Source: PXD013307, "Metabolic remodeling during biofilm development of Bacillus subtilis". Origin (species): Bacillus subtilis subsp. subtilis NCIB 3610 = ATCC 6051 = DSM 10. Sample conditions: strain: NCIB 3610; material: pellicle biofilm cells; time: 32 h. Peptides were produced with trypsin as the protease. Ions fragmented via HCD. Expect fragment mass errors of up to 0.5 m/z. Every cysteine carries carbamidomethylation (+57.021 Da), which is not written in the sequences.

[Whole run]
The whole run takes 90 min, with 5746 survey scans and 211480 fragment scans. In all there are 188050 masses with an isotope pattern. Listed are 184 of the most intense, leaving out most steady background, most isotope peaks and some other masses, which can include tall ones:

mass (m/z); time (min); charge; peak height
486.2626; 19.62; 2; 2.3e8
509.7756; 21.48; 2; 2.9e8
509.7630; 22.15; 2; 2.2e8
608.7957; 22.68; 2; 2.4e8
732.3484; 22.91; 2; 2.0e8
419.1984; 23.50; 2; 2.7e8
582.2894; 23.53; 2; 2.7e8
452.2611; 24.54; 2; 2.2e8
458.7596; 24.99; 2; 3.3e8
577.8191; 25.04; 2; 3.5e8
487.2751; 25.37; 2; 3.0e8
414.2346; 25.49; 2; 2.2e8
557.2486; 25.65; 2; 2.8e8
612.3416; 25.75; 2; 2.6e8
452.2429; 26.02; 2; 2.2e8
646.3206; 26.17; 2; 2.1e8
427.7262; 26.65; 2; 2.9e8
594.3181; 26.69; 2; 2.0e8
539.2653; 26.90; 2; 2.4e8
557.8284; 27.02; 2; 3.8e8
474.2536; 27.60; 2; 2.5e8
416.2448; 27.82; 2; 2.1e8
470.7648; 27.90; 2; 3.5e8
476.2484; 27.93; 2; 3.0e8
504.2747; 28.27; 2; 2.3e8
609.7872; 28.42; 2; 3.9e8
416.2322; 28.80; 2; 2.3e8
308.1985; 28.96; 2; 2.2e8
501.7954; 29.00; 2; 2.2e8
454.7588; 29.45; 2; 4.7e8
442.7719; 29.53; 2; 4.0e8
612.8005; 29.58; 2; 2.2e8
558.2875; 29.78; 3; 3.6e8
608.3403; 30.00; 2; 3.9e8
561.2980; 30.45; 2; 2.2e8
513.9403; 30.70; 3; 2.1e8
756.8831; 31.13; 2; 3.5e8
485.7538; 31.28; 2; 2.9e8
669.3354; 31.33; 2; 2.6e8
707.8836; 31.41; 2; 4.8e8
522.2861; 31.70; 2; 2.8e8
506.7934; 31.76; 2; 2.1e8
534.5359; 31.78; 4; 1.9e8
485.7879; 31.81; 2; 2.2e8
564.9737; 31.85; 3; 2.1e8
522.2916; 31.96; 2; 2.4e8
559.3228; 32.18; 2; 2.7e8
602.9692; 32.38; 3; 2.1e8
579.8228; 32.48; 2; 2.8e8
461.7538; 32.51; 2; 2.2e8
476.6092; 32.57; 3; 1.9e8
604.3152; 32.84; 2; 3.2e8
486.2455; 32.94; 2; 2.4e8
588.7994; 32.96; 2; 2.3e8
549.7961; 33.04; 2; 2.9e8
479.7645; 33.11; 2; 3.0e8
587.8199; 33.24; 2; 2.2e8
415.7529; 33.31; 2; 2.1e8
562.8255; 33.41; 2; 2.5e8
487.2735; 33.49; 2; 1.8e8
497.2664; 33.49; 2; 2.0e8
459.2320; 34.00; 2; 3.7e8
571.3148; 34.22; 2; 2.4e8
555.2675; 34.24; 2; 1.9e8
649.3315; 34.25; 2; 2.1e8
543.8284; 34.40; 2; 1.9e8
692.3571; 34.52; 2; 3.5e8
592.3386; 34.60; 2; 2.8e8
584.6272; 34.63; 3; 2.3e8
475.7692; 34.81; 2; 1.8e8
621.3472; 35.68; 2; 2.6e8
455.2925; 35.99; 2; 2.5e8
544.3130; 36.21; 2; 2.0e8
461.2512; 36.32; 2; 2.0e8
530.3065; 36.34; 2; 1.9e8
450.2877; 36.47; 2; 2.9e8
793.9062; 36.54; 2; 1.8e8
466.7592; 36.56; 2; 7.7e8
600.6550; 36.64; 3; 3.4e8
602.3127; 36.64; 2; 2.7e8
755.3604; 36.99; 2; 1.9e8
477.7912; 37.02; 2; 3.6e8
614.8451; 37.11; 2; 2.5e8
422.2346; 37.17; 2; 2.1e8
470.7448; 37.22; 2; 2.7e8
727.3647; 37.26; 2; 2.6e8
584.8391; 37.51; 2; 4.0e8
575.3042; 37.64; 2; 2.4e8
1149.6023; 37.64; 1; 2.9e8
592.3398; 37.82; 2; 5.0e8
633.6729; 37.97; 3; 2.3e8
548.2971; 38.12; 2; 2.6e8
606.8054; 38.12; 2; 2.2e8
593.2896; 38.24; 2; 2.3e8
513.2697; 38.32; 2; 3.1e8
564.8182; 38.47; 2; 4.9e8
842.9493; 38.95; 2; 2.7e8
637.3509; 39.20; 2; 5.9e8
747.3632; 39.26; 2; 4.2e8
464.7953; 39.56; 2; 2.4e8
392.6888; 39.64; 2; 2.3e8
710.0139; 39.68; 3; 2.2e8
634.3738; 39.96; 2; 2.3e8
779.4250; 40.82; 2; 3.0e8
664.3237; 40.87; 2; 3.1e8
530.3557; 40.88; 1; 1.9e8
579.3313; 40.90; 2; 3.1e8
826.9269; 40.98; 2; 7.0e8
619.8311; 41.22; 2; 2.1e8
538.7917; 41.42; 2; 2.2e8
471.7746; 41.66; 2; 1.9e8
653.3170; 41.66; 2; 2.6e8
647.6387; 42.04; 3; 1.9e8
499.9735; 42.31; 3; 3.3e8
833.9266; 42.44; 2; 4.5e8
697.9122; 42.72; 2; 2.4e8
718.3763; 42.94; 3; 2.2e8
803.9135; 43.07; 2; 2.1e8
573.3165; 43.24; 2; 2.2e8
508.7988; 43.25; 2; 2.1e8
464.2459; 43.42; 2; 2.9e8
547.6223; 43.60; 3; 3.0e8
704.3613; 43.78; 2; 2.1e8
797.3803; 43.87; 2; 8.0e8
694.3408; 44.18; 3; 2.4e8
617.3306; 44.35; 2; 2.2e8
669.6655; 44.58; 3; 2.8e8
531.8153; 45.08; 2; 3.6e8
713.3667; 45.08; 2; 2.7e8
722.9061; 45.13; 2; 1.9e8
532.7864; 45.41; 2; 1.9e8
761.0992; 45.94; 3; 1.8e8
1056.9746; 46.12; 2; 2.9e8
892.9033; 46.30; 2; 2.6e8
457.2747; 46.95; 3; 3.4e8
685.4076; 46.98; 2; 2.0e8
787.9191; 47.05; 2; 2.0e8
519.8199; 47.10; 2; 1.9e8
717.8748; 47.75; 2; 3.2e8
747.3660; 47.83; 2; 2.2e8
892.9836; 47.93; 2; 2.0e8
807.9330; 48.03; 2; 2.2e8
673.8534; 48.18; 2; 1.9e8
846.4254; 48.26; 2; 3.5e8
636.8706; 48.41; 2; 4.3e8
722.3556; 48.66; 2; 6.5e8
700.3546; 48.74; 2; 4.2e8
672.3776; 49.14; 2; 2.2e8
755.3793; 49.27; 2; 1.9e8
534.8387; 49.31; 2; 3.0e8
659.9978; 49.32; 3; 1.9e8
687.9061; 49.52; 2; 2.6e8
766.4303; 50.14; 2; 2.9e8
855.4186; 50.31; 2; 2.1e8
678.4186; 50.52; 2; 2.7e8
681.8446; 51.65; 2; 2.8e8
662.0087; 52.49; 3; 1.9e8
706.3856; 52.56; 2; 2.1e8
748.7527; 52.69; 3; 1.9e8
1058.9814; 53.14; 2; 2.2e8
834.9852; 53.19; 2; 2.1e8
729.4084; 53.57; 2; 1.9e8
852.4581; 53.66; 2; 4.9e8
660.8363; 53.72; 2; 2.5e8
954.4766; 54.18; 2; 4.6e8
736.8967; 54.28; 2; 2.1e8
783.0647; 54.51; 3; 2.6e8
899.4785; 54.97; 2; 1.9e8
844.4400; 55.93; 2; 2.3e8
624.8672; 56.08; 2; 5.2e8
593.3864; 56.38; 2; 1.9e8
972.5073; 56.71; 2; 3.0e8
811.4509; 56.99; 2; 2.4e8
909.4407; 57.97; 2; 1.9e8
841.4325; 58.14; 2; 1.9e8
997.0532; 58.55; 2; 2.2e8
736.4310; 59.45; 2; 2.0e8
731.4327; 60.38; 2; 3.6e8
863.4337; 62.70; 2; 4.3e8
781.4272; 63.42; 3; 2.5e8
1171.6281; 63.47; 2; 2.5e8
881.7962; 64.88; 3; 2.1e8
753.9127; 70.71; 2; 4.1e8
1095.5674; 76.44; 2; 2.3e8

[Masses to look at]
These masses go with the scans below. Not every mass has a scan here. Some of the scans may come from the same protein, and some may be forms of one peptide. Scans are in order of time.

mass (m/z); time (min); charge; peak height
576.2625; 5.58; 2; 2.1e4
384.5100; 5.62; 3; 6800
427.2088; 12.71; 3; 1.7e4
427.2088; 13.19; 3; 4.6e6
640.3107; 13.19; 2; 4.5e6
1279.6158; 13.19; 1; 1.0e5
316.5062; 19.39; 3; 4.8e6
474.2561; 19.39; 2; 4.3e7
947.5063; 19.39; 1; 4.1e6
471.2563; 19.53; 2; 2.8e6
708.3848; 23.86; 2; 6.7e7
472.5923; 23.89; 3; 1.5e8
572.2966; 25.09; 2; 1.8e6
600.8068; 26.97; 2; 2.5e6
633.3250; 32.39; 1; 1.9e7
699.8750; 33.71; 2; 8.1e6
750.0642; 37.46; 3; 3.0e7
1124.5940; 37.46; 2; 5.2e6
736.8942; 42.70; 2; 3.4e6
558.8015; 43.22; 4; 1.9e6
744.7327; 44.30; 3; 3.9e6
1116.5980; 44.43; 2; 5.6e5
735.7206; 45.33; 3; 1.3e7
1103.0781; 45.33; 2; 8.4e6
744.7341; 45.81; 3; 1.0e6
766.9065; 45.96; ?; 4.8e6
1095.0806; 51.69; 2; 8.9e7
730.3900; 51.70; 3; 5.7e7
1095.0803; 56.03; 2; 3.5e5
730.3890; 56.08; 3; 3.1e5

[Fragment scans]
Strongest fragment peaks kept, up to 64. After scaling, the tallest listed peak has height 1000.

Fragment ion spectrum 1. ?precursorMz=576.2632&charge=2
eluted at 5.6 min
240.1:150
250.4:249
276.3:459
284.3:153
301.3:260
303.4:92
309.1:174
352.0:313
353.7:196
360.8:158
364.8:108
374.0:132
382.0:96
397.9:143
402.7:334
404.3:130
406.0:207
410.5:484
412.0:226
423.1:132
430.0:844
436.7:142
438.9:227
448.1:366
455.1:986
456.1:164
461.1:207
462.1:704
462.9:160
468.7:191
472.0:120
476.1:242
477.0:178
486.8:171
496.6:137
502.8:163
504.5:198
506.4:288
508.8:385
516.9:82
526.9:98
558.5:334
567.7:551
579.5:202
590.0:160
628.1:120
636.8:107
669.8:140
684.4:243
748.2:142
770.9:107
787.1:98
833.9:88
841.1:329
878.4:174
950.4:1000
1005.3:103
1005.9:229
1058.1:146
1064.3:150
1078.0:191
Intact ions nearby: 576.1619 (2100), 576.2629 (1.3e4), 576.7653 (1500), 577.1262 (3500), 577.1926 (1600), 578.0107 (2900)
Suggested sequence: SNSDSAKGEEK
Estimated probability: 0.95
Fragment ions:
276.3 → y2
462.1 → y4
950.4 → y9
404.3 → b4
1005.3 → b10
567.7 → precursor-H2O++
462.9 → y4 13C

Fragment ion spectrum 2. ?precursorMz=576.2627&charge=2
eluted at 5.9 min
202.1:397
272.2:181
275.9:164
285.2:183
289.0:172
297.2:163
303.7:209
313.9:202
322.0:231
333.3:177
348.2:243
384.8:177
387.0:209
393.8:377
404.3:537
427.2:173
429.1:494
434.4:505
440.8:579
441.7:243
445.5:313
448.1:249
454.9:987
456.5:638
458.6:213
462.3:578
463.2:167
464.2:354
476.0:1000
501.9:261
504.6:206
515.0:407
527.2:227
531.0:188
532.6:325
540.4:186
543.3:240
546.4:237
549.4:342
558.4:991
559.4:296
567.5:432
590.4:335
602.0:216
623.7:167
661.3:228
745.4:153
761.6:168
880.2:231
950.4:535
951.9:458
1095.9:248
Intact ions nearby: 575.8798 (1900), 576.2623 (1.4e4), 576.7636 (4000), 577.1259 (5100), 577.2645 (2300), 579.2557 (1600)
Same precursor as scan 1 and at about the same time. Recurring here: that scan's b4, y4 and y9.
Suggested sequence: SNSDSAKGEEK
Estimated probability: 0.99
Fragment ions:
462.3 → y4
590.4 → y5
661.3 → y6
950.4 → y9
476.0 → y9++
202.1 → b2
289.0 → b3
404.3 → b4
272.2 → b3-NH3
567.5 → precursor-H2O++
463.2 → y4 13C

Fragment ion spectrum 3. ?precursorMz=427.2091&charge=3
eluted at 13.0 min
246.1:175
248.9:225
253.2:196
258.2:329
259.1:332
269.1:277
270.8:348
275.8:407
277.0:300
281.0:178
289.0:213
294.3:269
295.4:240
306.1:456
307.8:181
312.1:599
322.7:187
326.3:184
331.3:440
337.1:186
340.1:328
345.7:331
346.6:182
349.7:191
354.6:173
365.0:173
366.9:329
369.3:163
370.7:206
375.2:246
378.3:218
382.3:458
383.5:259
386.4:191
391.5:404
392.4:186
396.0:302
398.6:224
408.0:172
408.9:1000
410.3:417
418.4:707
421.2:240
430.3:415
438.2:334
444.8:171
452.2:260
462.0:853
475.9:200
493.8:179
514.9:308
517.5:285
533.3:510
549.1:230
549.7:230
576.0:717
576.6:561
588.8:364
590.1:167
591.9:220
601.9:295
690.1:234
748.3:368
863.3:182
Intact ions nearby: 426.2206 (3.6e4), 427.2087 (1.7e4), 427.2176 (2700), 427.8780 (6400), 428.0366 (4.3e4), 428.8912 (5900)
Relative to scan 2, the neutral mass is about 128.09 Da heavier. The peaks in common include scan 2's y4, y5 and y9++.
Suggested sequence: KSNSDSAKGEEK
Estimated probability: 0.99
Fragment ions:
275.8 → y2
462.0 → y4
590.1 → y5
331.3 → y6++
748.3 → y7
863.3 → y8
475.9 → y9++
576.0 → y11++
690.1 → b7
345.7 → b7++
438.2 → b9++
421.2 → precursor-H2O+++

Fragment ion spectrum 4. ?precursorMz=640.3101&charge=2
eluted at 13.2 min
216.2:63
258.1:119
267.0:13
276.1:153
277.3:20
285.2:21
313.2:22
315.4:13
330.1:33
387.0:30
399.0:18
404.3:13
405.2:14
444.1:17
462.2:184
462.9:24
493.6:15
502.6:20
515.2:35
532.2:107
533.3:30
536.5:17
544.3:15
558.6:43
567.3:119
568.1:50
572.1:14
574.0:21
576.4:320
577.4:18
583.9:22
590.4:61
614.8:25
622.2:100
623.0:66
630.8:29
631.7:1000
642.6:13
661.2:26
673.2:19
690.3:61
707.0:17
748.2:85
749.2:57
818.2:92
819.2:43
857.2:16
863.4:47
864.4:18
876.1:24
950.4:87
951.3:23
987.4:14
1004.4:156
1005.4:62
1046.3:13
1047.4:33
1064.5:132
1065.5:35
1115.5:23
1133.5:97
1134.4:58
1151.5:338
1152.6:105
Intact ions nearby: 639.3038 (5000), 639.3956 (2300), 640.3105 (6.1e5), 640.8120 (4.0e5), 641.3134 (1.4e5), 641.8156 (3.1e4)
Same neutral mass as scan 3, in a different charge state and at about the same time. Shared peaks include that scan's b7, y2, y4, y5, y7, y8 and y11++.
Suggested sequence: KSNSDSAKGEEK
Estimated probability: 0.99
Fragment ions:
276.1 → y2
405.2 → y3
462.2 → y4
590.4 → y5
748.2 → y7
863.4 → y8
950.4 → y9
1064.5 → y10
1151.5 → y11
576.4 → y11++
216.2 → b2
330.1 → b3
532.2 → b5
690.3 → b7
818.2 → b8
1004.4 → b10
1133.5 → b11
258.1 → y2-H2O
1047.4 → y10-NH3
313.2 → b3-NH3
515.2 → b5-NH3
1115.5 → b11-H2O
567.3 → b11++ or y11-H2O++
631.7 → precursor-H2O++
533.3 → b5 13C
819.2 → b8 13C
864.4 → y8 13C
951.3 → y9 13C
1005.4 → b10 13C
1065.5 → y10 13C
1152.6 → y11 13C

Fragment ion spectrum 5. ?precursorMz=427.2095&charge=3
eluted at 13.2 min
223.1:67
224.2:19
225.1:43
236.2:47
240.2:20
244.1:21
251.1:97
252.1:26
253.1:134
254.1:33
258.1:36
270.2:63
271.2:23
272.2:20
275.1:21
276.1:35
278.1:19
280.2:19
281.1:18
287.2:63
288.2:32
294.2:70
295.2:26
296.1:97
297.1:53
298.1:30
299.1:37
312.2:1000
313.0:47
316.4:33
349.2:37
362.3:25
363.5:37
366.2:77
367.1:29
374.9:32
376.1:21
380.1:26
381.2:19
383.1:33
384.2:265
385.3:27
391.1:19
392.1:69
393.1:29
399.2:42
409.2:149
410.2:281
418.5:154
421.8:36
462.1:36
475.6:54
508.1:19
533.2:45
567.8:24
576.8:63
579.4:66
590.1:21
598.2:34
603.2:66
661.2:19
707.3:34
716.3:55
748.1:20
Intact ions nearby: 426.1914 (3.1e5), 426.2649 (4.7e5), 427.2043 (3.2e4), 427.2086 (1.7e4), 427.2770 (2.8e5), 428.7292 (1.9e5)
Suggested sequence: KSNSDSAKGEEK
Estimated probability: 0.95
Fragment ions:
276.1 → y2
296.1 → y5++
410.2 → b8++
312.2 → b3-H2O

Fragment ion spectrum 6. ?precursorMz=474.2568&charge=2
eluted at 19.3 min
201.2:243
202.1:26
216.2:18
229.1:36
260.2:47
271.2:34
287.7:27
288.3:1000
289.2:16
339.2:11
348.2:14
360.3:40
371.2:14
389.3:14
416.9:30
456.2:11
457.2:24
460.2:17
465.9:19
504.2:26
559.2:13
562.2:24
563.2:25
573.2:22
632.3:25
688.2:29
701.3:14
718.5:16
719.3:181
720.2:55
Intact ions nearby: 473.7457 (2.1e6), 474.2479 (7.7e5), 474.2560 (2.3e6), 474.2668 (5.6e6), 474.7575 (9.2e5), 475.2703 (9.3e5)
Suggested sequence: DISKDELK
Estimated probability: 0.99
Fragment ions:
260.2 → y2
504.2 → y4
632.3 → y5
719.3 → y6
360.3 → y6++
416.9 → y7++
229.1 → b2
688.2 → b6
201.2 → a2
288.3 → a3
720.2 → y6 13C

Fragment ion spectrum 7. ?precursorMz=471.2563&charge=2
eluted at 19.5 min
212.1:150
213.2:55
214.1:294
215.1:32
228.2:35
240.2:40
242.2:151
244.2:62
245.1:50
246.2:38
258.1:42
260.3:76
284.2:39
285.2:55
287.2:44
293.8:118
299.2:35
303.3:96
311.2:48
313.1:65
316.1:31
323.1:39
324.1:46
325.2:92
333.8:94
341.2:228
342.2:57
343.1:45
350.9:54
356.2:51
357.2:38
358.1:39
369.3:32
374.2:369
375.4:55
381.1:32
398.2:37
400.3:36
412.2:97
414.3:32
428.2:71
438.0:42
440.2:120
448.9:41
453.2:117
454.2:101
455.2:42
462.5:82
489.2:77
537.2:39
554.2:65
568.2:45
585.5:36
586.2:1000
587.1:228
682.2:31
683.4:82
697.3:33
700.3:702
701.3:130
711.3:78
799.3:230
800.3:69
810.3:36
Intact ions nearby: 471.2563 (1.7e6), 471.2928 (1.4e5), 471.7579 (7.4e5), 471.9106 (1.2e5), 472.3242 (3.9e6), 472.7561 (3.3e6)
Suggested sequence: AAVNPDAGVK
Estimated probability: 0.99
Fragment ions:
303.3 → y3
374.2 → y4
489.2 → y5
586.2 → y6
293.8 → y6++
700.3 → y7
799.3 → y8
242.2 → b3
453.2 → b5
228.2 → y2-H2O
683.4 → y7-NH3
214.1 → a3
462.5 → precursor-H2O++
587.1 → y6 13C
701.3 → y7 13C
800.3 → y8 13C

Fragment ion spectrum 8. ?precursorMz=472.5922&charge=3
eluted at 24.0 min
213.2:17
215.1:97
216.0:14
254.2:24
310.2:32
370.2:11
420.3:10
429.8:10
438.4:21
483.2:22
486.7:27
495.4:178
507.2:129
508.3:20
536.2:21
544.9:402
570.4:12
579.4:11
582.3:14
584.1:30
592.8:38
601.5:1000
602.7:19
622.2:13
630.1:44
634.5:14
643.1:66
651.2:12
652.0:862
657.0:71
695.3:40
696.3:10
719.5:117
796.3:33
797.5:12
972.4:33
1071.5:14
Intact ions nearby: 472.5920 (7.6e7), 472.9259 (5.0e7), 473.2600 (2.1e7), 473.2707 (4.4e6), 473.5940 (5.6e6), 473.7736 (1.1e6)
Suggested sequence: ITLVNRPDSSGTR
Estimated probability: 0.99
Fragment ions:
507.2 → y5
254.2 → y5++
719.5 → y7
438.4 → y8++
495.4 → y9++
544.9 → y10++
601.5 → y11++
652.0 → y12++
215.1 → b2
972.4 → y9-NH3
643.1 → y12-H2O++
310.2 → b3-H2O
508.3 → y5 13C

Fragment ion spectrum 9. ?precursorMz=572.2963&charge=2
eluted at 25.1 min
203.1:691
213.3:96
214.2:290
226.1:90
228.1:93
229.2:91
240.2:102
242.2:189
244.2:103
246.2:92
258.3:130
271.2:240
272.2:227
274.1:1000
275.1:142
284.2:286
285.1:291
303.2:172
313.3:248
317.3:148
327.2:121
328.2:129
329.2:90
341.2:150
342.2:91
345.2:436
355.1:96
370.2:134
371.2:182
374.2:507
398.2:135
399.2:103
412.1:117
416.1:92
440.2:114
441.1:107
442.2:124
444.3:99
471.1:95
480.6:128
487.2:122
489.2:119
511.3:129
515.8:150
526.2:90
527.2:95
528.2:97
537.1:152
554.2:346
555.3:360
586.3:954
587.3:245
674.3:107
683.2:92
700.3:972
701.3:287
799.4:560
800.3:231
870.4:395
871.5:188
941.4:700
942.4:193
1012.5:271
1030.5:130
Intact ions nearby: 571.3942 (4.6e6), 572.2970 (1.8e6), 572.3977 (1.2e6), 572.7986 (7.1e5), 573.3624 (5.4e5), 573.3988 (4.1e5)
Relative to scan 7, this peptide measures about 202.08 Da heavier. Shared peaks include scan 7's y3, y4, y5, y6, y7 and y8. Moved by the same mass: scan 7's b3 to 444.3 (b5 here).
Suggested sequence: MAAAVNPDAGVK
Estimated probability: 0.99
Fragment ions:
246.2 → y2
303.2 → y3
374.2 → y4
489.2 → y5
586.3 → y6
700.3 → y7
799.4 → y8
870.4 → y9
941.4 → y10
1012.5 → y11
203.1 → b2
274.1 → b3
345.2 → b4
444.3 → b5
228.1 → y2-H2O
285.1 → y3-H2O
683.2 → y7-NH3
327.2 → b4-H2O
416.1 → a5
587.3 → y6 13C
701.3 → y7 13C
800.3 → y8 13C
871.5 → y9 13C
942.4 → y10 13C

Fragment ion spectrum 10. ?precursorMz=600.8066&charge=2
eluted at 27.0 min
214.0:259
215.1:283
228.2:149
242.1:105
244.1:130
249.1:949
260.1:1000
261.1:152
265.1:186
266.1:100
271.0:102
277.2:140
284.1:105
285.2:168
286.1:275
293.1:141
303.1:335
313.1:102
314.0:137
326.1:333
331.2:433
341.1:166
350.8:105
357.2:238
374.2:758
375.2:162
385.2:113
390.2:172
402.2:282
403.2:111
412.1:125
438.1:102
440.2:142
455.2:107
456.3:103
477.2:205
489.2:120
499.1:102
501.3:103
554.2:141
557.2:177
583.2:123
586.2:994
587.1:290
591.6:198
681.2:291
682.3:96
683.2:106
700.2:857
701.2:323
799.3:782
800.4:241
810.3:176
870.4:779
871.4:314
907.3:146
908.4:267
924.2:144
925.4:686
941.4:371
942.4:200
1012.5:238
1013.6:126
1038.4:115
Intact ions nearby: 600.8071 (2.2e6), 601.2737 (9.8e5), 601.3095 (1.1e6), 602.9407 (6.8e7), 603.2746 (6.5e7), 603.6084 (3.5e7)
Against scan 9, this peptide measures about 57.02 Da heavier. Recurring here: that scan's y4, y5, y6, y7, y8, y9, y10 and y11. Moved by the same mass: that scan's b2 to 260.1 (b3 here), b3 to 331.2 (b4 here), b4 to 402.2 (b5 here), b5 to 501.3 (b6 here).
Suggested sequence: GMAAAVNPDAGVK
Estimated probability: 0.99
Fragment ions:
303.1 → y3
374.2 → y4
489.2 → y5
586.2 → y6
700.2 → y7
350.8 → y7++
799.3 → y8
870.4 → y9
941.4 → y10
1012.5 → y11
260.1 → b3
331.2 → b4
402.2 → b5
501.3 → b6
228.2 → y2-H2O
285.2 → y3-H2O
286.1 → y3-NH3
357.2 → y4-NH3
242.1 → b3-H2O
313.1 → b4-H2O
810.3 → b9-NH3
591.6 → precursor-H2O++
375.2 → y4 13C
587.1 → y6 13C
701.2 → y7 13C
800.4 → y8 13C
871.4 → y9 13C
942.4 → y10 13C
1013.6 → y11 13C

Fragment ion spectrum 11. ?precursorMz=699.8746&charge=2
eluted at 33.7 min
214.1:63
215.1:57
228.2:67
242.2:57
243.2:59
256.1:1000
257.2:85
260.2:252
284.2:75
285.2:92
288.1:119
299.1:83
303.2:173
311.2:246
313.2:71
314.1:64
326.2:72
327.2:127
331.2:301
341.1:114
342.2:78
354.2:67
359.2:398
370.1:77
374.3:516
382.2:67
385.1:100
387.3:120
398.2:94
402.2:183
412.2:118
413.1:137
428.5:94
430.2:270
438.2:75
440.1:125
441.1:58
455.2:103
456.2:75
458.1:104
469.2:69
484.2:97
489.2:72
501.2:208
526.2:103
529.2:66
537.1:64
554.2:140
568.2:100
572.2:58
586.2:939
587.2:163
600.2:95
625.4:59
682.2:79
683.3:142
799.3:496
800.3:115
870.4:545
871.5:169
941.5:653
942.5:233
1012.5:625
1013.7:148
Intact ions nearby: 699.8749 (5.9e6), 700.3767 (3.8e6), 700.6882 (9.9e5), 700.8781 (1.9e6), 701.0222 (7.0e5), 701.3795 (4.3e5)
Against scan 10, the neutral mass is about 198.14 Da heavier. Shared peaks include that scan's y3, y4, y5, y6, y8, y9, y10 and y11. Moved by the same mass: that scan's b3 to 458.1 (b5 here), b4 to 529.2 (b6 here), b5 to 600.2 (b7 here).
Suggested sequence: VVGMAAAVNPDAGVK
Estimated probability: 0.99
Fragment ions:
303.2 → y3
374.3 → y4
489.2 → y5
586.2 → y6
799.3 → y8
870.4 → y9
941.5 → y10
1012.5 → y11
256.1 → b3
387.3 → b4
458.1 → b5
529.2 → b6
600.2 → b7
285.2 → y3-H2O
682.2 → y7-H2O
683.3 → y7-NH3
370.1 → b4-NH3
440.1 → b5-H2O
359.2 → a4
430.2 → a5
501.2 → a6
587.2 → y6 13C
800.3 → y8 13C
871.5 → y9 13C
942.5 → y10 13C
1013.7 → y11 13C

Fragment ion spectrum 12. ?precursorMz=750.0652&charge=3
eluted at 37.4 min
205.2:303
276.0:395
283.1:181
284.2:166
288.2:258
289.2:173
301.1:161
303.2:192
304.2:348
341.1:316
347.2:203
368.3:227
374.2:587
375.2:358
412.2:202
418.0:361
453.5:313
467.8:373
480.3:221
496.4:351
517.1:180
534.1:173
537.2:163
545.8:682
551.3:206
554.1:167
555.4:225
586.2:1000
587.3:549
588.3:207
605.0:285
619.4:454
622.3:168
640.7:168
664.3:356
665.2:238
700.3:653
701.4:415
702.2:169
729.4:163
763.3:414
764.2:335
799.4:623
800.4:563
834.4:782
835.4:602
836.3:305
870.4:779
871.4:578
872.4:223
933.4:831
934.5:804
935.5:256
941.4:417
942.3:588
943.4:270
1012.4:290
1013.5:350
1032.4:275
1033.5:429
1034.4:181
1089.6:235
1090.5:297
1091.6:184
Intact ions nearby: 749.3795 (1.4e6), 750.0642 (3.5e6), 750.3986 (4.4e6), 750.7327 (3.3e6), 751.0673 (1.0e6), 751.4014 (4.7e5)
Against scan 11, the neutral mass is about 849.44 Da heavier. The peaks in common include that scan's y3, y4, y6, y8, y9, y10 and y11.
Suggested sequence: ALVDHQVAVVGM(ox)AAAVNPDAGVK
Estimated probability: 0.99
Fragment ions:
303.2 → y3
374.2 → y4
586.2 → y6
700.3 → y7
799.4 → y8
870.4 → y9
941.4 → y10
1012.4 → y11
664.3 → b6
763.3 → b7
834.4 → b8
933.4 → b9
545.8 → b11++
1032.4 → b10 or y21++

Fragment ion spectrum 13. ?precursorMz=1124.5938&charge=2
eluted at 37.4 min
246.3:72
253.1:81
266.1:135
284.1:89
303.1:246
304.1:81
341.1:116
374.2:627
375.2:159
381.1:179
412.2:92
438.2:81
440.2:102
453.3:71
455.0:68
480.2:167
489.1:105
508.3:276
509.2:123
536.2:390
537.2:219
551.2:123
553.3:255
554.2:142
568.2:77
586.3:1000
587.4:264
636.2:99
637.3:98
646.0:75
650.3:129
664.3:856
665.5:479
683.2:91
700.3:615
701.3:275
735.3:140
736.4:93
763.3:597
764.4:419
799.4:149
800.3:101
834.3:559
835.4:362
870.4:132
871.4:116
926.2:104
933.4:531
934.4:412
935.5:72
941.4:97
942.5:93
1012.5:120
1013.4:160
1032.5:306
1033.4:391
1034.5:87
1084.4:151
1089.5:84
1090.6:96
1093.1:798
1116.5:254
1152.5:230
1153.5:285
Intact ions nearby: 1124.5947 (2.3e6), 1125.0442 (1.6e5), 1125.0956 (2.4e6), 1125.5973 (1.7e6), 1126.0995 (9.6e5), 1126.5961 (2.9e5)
The same neutral mass as scan 12, at another charge and at about the same time. The peaks in common include that scan's y3, y4, y6, y7, y8, y9, y10 and y11.
Suggested sequence: ALVDHQVAVVGM(ox)AAAVNPDAGVK
Estimated probability: 0.99
Fragment ions:
246.3 → y2
303.1 → y3
374.2 → y4
489.1 → y5
586.3 → y6
700.3 → y7
799.4 → y8
870.4 → y9
941.4 → y10
1012.5 → y11
284.1 → b3
536.2 → b5
664.3 → b6
763.3 → b7
834.3 → b8
933.4 → b9
1032.5 → b10
1089.5 → b11
568.2 → y6-H2O
683.2 → y7-NH3
266.1 → b3-H2O
381.1 → b4-H2O
508.3 → a5
735.3 → a7
375.2 → y4 13C
587.4 → y6 13C
701.3 → y7 13C
835.4 → b8 13C

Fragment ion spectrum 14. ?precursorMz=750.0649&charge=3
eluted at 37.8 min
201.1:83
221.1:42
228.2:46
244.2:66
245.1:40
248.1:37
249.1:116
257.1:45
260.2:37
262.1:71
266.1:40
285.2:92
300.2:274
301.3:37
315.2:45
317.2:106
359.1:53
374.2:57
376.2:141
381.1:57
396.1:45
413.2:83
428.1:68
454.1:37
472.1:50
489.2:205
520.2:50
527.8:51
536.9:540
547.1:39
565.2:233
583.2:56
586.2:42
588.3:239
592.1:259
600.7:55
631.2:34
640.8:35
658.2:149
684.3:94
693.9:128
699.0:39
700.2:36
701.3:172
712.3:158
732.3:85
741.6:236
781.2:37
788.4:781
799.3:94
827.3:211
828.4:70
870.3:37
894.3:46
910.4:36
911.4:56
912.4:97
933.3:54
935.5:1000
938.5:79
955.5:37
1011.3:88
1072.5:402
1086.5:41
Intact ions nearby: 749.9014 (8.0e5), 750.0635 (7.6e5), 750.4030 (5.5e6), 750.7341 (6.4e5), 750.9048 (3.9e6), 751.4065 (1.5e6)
The same neutral mass as scan 13, at another charge and at about the same time. Shared peaks include scan 13's y4, y5, y6, y8 and y9.
Suggested sequence: ALVDHQVAVVGM(ox)AAAVNPDAGVK
Estimated probability: 0.90
Fragment ions:
374.2 → y4
489.2 → y5
586.2 → y6
799.3 → y8
870.3 → y9
658.2 → y14++
228.2 → y2-H2O
285.2 → y3-H2O
266.1 → b3-H2O
381.1 → b4-H2O

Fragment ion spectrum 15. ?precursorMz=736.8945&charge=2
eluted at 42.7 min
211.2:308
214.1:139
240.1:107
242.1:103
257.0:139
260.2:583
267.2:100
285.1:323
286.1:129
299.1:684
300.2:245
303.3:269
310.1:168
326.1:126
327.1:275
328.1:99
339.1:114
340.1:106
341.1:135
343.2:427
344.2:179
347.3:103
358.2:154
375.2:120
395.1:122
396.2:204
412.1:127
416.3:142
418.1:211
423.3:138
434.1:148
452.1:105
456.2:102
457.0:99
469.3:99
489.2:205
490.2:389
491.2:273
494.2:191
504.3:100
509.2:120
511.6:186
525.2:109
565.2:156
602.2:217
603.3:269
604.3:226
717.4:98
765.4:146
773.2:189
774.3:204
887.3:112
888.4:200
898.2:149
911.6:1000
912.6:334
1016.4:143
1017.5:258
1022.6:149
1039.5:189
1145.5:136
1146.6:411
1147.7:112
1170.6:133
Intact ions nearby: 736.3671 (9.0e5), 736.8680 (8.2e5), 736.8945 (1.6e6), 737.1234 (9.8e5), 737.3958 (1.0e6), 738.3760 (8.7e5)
Suggested sequence: GSSAMQPLVLAAAEK
Estimated probability: 0.99
Fragment ions:
347.3 → y3
418.1 → y4
489.2 → y5
602.2 → y6
911.6 → y9
456.2 → y9++
1039.5 → y10
1170.6 → y11
434.1 → b5
214.1 → b3-H2O
285.1 → b4-H2O
912.6 → y9 13C

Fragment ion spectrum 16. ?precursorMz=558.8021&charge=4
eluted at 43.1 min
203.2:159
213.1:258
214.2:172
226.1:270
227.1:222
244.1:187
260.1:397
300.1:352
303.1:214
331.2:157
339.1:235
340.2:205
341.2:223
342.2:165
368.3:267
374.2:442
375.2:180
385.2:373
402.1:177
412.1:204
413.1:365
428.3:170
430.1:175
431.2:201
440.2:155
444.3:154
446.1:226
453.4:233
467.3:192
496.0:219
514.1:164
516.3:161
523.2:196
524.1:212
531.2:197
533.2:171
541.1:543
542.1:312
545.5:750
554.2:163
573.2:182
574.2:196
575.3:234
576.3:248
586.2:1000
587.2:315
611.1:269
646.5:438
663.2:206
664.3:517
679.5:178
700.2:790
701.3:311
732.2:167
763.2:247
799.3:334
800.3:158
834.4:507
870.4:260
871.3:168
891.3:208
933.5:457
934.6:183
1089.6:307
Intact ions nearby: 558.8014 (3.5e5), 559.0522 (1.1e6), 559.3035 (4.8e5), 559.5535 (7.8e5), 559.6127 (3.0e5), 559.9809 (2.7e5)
Compared with scan 14, this peptide measures about 15.99 Da lighter. The peaks in common include scan 14's y4, y6, y8 and y9.
Suggested sequence: ALVDHQVAVVGMAAAVNPDAGVK
Estimated probability: 0.99
Fragment ions:
303.1 → y3
374.2 → y4
586.2 → y6
700.2 → y7
799.3 → y8
870.4 → y9
664.3 → b6
834.4 → b8
933.5 → b9
467.3 → b9++
1089.6 → b11
545.5 → b11++
646.5 → b13++
554.2 → precursor-H2O++++
587.2 → y6 13C
701.3 → y7 13C
800.3 → y8 13C
871.3 → y9 13C
934.6 → b9 13C

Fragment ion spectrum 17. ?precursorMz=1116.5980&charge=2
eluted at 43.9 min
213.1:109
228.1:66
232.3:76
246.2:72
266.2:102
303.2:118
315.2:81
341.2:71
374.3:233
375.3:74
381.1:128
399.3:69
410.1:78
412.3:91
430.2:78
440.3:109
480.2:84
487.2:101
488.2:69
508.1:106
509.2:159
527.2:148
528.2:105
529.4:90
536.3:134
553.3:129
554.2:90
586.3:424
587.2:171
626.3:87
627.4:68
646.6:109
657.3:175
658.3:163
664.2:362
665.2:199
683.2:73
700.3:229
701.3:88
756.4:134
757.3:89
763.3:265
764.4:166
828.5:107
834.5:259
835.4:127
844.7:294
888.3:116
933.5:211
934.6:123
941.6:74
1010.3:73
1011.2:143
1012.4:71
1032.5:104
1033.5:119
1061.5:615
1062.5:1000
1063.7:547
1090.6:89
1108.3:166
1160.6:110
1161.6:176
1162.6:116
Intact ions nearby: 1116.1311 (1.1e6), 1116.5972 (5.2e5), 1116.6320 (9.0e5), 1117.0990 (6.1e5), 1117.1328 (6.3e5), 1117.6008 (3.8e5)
The same neutral mass as scan 16, in a different charge state. Shared peaks include that scan's b6, b8, b9, y3, y4, y6 and y7.
Suggested sequence: ALVDHQVAVVGMAAAVNPDAGVK
Estimated probability: 0.99
Fragment ions:
246.2 → y2
303.2 → y3
374.3 → y4
586.3 → y6
700.3 → y7
941.6 → y10
399.3 → b4
536.3 → b5
664.2 → b6
763.3 → b7
834.5 → b8
933.5 → b9
1032.5 → b10
228.1 → y2-H2O
683.2 → y7-NH3
266.2 → b3-H2O
381.1 → b4-H2O
1061.5 → a11
375.3 → y4 13C
587.2 → y6 13C
665.2 → b6 13C
701.3 → y7 13C
764.4 → b7 13C
835.4 → b8 13C
934.6 → b9 13C

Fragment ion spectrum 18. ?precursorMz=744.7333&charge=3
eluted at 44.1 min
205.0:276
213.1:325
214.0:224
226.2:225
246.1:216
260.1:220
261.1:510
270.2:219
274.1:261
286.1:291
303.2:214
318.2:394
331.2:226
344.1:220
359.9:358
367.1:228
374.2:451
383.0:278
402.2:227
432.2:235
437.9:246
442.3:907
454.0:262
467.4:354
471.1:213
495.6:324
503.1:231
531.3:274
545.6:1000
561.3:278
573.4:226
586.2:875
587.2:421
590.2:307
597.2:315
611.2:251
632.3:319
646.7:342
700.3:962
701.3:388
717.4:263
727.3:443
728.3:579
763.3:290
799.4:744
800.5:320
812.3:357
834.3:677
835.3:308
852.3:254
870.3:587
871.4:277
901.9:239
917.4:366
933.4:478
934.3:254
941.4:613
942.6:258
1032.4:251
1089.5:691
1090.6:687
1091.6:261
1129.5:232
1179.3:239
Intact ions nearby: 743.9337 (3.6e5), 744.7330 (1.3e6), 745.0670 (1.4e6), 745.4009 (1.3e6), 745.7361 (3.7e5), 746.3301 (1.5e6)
Same neutral mass as scan 16, at another charge. Recurring here: that scan's b11++, b13++, y3, y4, y6, y7, y8 and y9.
Suggested sequence: ALVDHQVAVVGMAAAVNPDAGVK
Estimated probability: 0.99
Fragment ions:
246.1 → y2
303.2 → y3
374.2 → y4
586.2 → y6
700.3 → y7
799.4 → y8
870.3 → y9
941.4 → y10
917.4 → y19++
763.3 → b7
834.3 → b8
933.4 → b9
467.4 → b9++
1032.4 → b10
1089.5 → b11
545.6 → b11++
646.7 → b13++
717.4 → b15++
286.1 → y3-NH3
471.1 → y5-H2O or y10++
587.2 → y6 13C
701.3 → y7 13C
800.5 → y8 13C
835.3 → b8 13C
871.4 → y9 13C
934.3 → b9 13C
942.6 → y10 13C

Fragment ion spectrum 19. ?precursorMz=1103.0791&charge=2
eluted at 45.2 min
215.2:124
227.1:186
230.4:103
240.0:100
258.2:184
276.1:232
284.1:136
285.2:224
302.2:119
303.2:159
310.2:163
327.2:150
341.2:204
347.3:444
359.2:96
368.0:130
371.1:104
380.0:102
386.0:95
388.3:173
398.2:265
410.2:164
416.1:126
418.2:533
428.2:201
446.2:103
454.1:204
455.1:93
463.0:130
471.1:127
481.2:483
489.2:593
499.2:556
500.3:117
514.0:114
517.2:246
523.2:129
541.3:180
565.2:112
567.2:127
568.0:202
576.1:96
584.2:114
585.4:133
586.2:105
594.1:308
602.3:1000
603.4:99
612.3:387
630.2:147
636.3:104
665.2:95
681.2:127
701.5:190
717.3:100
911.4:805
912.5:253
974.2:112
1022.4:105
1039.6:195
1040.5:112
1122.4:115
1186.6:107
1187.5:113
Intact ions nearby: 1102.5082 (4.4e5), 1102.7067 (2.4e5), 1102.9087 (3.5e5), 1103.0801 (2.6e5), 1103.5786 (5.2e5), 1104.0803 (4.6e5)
Against scan 15, the neutral mass is about 732.37 Da heavier. Shared peaks include scan 15's y3, y4, y5, y6, y9 and y10.
Suggested sequence: ASGSLTISGSSAM(ox)QPLVLAAAEK
Estimated probability: 0.99
Fragment ions:
276.1 → y2
347.3 → y3
418.2 → y4
489.2 → y5
602.3 → y6
701.5 → y7
911.4 → y9
1039.6 → y10
1186.6 → y11
594.1 → y11++
303.2 → b4
416.1 → b5
517.2 → b6
630.2 → b7
717.3 → b8
285.2 → b4-H2O
398.2 → b5-H2O
499.2 → b6-H2O
612.3 → b7-H2O
388.3 → a5
500.3 → b6-H2O 13C
603.4 → y6 13C
912.5 → y9 13C
1040.5 → y10 13C

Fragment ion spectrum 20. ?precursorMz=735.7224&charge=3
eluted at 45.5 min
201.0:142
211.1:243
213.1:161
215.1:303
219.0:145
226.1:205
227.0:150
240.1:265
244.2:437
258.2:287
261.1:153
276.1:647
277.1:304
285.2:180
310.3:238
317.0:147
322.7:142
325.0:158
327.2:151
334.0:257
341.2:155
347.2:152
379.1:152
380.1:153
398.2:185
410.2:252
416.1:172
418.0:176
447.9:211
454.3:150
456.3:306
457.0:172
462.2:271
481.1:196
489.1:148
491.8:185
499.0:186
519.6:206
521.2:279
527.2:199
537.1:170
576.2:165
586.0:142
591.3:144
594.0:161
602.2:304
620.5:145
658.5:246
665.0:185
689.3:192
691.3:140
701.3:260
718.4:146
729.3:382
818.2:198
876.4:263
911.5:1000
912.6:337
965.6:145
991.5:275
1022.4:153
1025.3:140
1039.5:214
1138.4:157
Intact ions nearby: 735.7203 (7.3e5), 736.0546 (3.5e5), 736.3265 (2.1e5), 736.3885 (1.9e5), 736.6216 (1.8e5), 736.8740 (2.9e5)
The same neutral mass as scan 19, at another charge and at about the same time. Recurring here: that scan's y2, y3, y5, y6, y7, y9, y10 and y11++.
Suggested sequence: ASGSLTISGSSAM(ox)QPLVLAAAEK
Estimated probability: 0.90
Fragment ions:
276.1 → y2
347.2 → y3
489.1 → y5
602.2 → y6
701.3 → y7
911.5 → y9
456.3 → y9++
1039.5 → y10
594.0 → y11++
416.1 → b5
965.6 → b21++
689.3 → a8
729.3 → precursor-H2O+++
912.6 → y9 13C

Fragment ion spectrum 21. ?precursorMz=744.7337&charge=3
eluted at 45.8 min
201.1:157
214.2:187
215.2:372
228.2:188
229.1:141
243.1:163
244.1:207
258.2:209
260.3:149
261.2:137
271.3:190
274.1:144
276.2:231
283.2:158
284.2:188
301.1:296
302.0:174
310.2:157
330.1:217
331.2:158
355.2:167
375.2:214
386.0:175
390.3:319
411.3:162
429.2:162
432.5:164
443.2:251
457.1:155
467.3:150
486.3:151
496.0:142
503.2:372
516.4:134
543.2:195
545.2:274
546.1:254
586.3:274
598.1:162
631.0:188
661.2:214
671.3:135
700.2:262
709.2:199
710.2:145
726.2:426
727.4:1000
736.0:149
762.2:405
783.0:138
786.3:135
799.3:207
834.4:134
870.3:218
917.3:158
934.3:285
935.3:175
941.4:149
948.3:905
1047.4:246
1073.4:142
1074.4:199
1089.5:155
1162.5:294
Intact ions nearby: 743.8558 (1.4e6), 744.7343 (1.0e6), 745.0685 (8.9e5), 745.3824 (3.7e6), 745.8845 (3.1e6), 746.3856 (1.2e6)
The same neutral mass as scan 16, in a different charge state, but 3 min later. The peaks in common include scan 16's b8, b9++, b11, b11++, y6, y7, y8 and y9.
Suggested sequence: ALVDHQVAVVGMAAAVNPDAGVK
Estimated probability: 0.99
Fragment ions:
586.3 → y6
700.2 → y7
799.3 → y8
870.3 → y9
941.4 → y10
917.3 → y19++
284.2 → b3
834.4 → b8
467.3 → b9++
1089.5 → b11
545.2 → b11++
726.2 → y16-H2O++

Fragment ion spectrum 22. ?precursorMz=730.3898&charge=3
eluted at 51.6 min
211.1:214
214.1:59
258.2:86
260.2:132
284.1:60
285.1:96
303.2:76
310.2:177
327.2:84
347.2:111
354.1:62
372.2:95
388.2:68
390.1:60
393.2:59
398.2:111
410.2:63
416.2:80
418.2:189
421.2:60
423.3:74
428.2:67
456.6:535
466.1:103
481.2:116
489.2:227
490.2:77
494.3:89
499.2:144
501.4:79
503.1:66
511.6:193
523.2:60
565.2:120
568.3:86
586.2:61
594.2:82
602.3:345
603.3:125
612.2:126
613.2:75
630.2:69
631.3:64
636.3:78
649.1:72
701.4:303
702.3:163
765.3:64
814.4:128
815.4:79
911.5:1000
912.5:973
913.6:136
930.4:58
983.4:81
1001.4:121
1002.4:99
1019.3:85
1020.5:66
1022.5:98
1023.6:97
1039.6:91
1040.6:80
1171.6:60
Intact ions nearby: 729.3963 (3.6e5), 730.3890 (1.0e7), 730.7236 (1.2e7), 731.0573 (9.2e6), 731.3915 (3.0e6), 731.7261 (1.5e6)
Compared with scan 19, the neutral mass is about 16.00 Da lighter. Recurring here: scan 19's b7, y3, y4, y5, y6, y7, y9 and y10. Moved by the same mass, divided by the ion's charge: that scan's y11++ to 586.2.
Suggested sequence: ASGSLTISGSSAMQPLVLAAAEK
Estimated probability: 0.99
Fragment ions:
347.2 → y3
418.2 → y4
489.2 → y5
602.3 → y6
701.4 → y7
814.4 → y8
911.5 → y9
456.6 → y9++
1039.6 → y10
586.2 → y11++
416.2 → b5
630.2 → b7
1019.3 → b12
258.2 → y2-H2O
285.1 → b4-H2O
398.2 → b5-H2O
499.2 → b6-H2O
930.4 → b11-H2O
1001.4 → b12-H2O
501.4 → b12-H2O++
612.2 → b7-H2O or y12-H2O++
1022.5 → y10-NH3 or b22++
490.2 → y5 13C
603.3 → y6 13C
702.3 → y7 13C
815.4 → y8 13C
1020.5 → b12 13C

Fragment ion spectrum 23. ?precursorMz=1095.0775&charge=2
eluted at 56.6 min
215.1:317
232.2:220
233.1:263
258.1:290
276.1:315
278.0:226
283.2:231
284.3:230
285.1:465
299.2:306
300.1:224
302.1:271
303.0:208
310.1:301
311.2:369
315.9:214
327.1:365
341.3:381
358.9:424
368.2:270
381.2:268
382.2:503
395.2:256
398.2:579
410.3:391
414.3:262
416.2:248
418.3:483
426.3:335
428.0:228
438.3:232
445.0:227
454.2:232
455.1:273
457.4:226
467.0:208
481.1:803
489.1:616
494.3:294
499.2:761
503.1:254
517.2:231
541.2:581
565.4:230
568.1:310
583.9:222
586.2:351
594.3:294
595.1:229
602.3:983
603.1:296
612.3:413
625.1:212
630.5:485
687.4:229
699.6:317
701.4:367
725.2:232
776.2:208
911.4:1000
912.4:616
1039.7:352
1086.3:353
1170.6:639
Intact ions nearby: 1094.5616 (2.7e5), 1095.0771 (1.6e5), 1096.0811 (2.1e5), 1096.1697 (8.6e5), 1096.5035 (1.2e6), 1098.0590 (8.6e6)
The same neutral mass as scan 22, at another charge, but 5 min later. Shared peaks include scan 22's b7, y4, y5, y6, y7, y9, y10 and y11++.
Suggested sequence: ASGSLTISGSSAMQPLVLAAAEK
Estimated probability: 0.99
Fragment ions:
276.1 → y2
418.3 → y4
489.1 → y5
602.3 → y6
701.4 → y7
911.4 → y9
1039.7 → y10
1170.6 → y11
586.2 → y11++
416.2 → b5
517.2 → b6
630.5 → b7
258.1 → y2-H2O
285.1 → b4-H2O
398.2 → b5-H2O
499.2 → b6-H2O
612.3 → b7-H2O
1086.3 → precursor-H2O++
603.1 → y6 13C
912.4 → y9 13C

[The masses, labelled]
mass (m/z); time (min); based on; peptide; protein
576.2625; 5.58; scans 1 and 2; SNSDSAKGEEK; pstS
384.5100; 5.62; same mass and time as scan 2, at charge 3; SNSDSAKGEEK; pstS
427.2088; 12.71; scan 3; KSNSDSAKGEEK; pstS
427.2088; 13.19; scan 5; KSNSDSAKGEEK; pstS
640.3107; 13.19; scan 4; KSNSDSAKGEEK; pstS
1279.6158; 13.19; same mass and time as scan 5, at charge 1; KSNSDSAKGEEK; pstS
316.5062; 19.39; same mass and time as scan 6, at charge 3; DISKDELK; pstS
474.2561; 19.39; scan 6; DISKDELK; pstS
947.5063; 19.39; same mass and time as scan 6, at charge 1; DISKDELK; pstS
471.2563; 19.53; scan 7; AAVNPDAGVK; pstS
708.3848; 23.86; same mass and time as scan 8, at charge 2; ITLVNRPDSSGTR; pstS
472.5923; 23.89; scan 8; ITLVNRPDSSGTR; pstS
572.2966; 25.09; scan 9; MAAAVNPDAGVK; pstS
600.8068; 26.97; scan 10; GMAAAVNPDAGVK; pstS
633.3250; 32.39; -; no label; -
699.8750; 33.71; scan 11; VVGMAAAVNPDAGVK; pstS
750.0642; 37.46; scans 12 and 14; ALVDHQVAVVGM(ox)AAAVNPDAGVK; pstS
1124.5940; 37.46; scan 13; ALVDHQVAVVGM(ox)AAAVNPDAGVK; pstS
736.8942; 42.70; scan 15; GSSAMQPLVLAAAEK; pstS
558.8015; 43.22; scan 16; ALVDHQVAVVGMAAAVNPDAGVK; pstS
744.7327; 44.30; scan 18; ALVDHQVAVVGMAAAVNPDAGVK; pstS
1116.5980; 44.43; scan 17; ALVDHQVAVVGMAAAVNPDAGVK; pstS
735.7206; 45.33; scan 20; ASGSLTISGSSAM(ox)QPLVLAAAEK; pstS
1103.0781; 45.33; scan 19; ASGSLTISGSSAM(ox)QPLVLAAAEK; pstS
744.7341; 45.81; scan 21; ALVDHQVAVVGMAAAVNPDAGVK; pstS
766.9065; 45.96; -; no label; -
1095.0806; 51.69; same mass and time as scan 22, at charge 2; ASGSLTISGSSAMQPLVLAAAEK; pstS
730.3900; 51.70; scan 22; ASGSLTISGSSAMQPLVLAAAEK; pstS
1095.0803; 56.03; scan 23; ASGSLTISGSSAMQPLVLAAAEK; pstS
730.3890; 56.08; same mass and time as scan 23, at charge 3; ASGSLTISGSSAMQPLVLAAAEK; pstS

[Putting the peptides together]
- Scans 1, 2, 3, 4, 5, 6, 7, 8, 9, 10, 11, 12, 13, 14, 15, 16, 17, 18, 19, 20, 21, 22 and 23: 11 peptides of Phosphate-binding protein PstS (pstS, P46338). These scans cover residues 30-64, 112-142 and 162-174 of its 300 residues.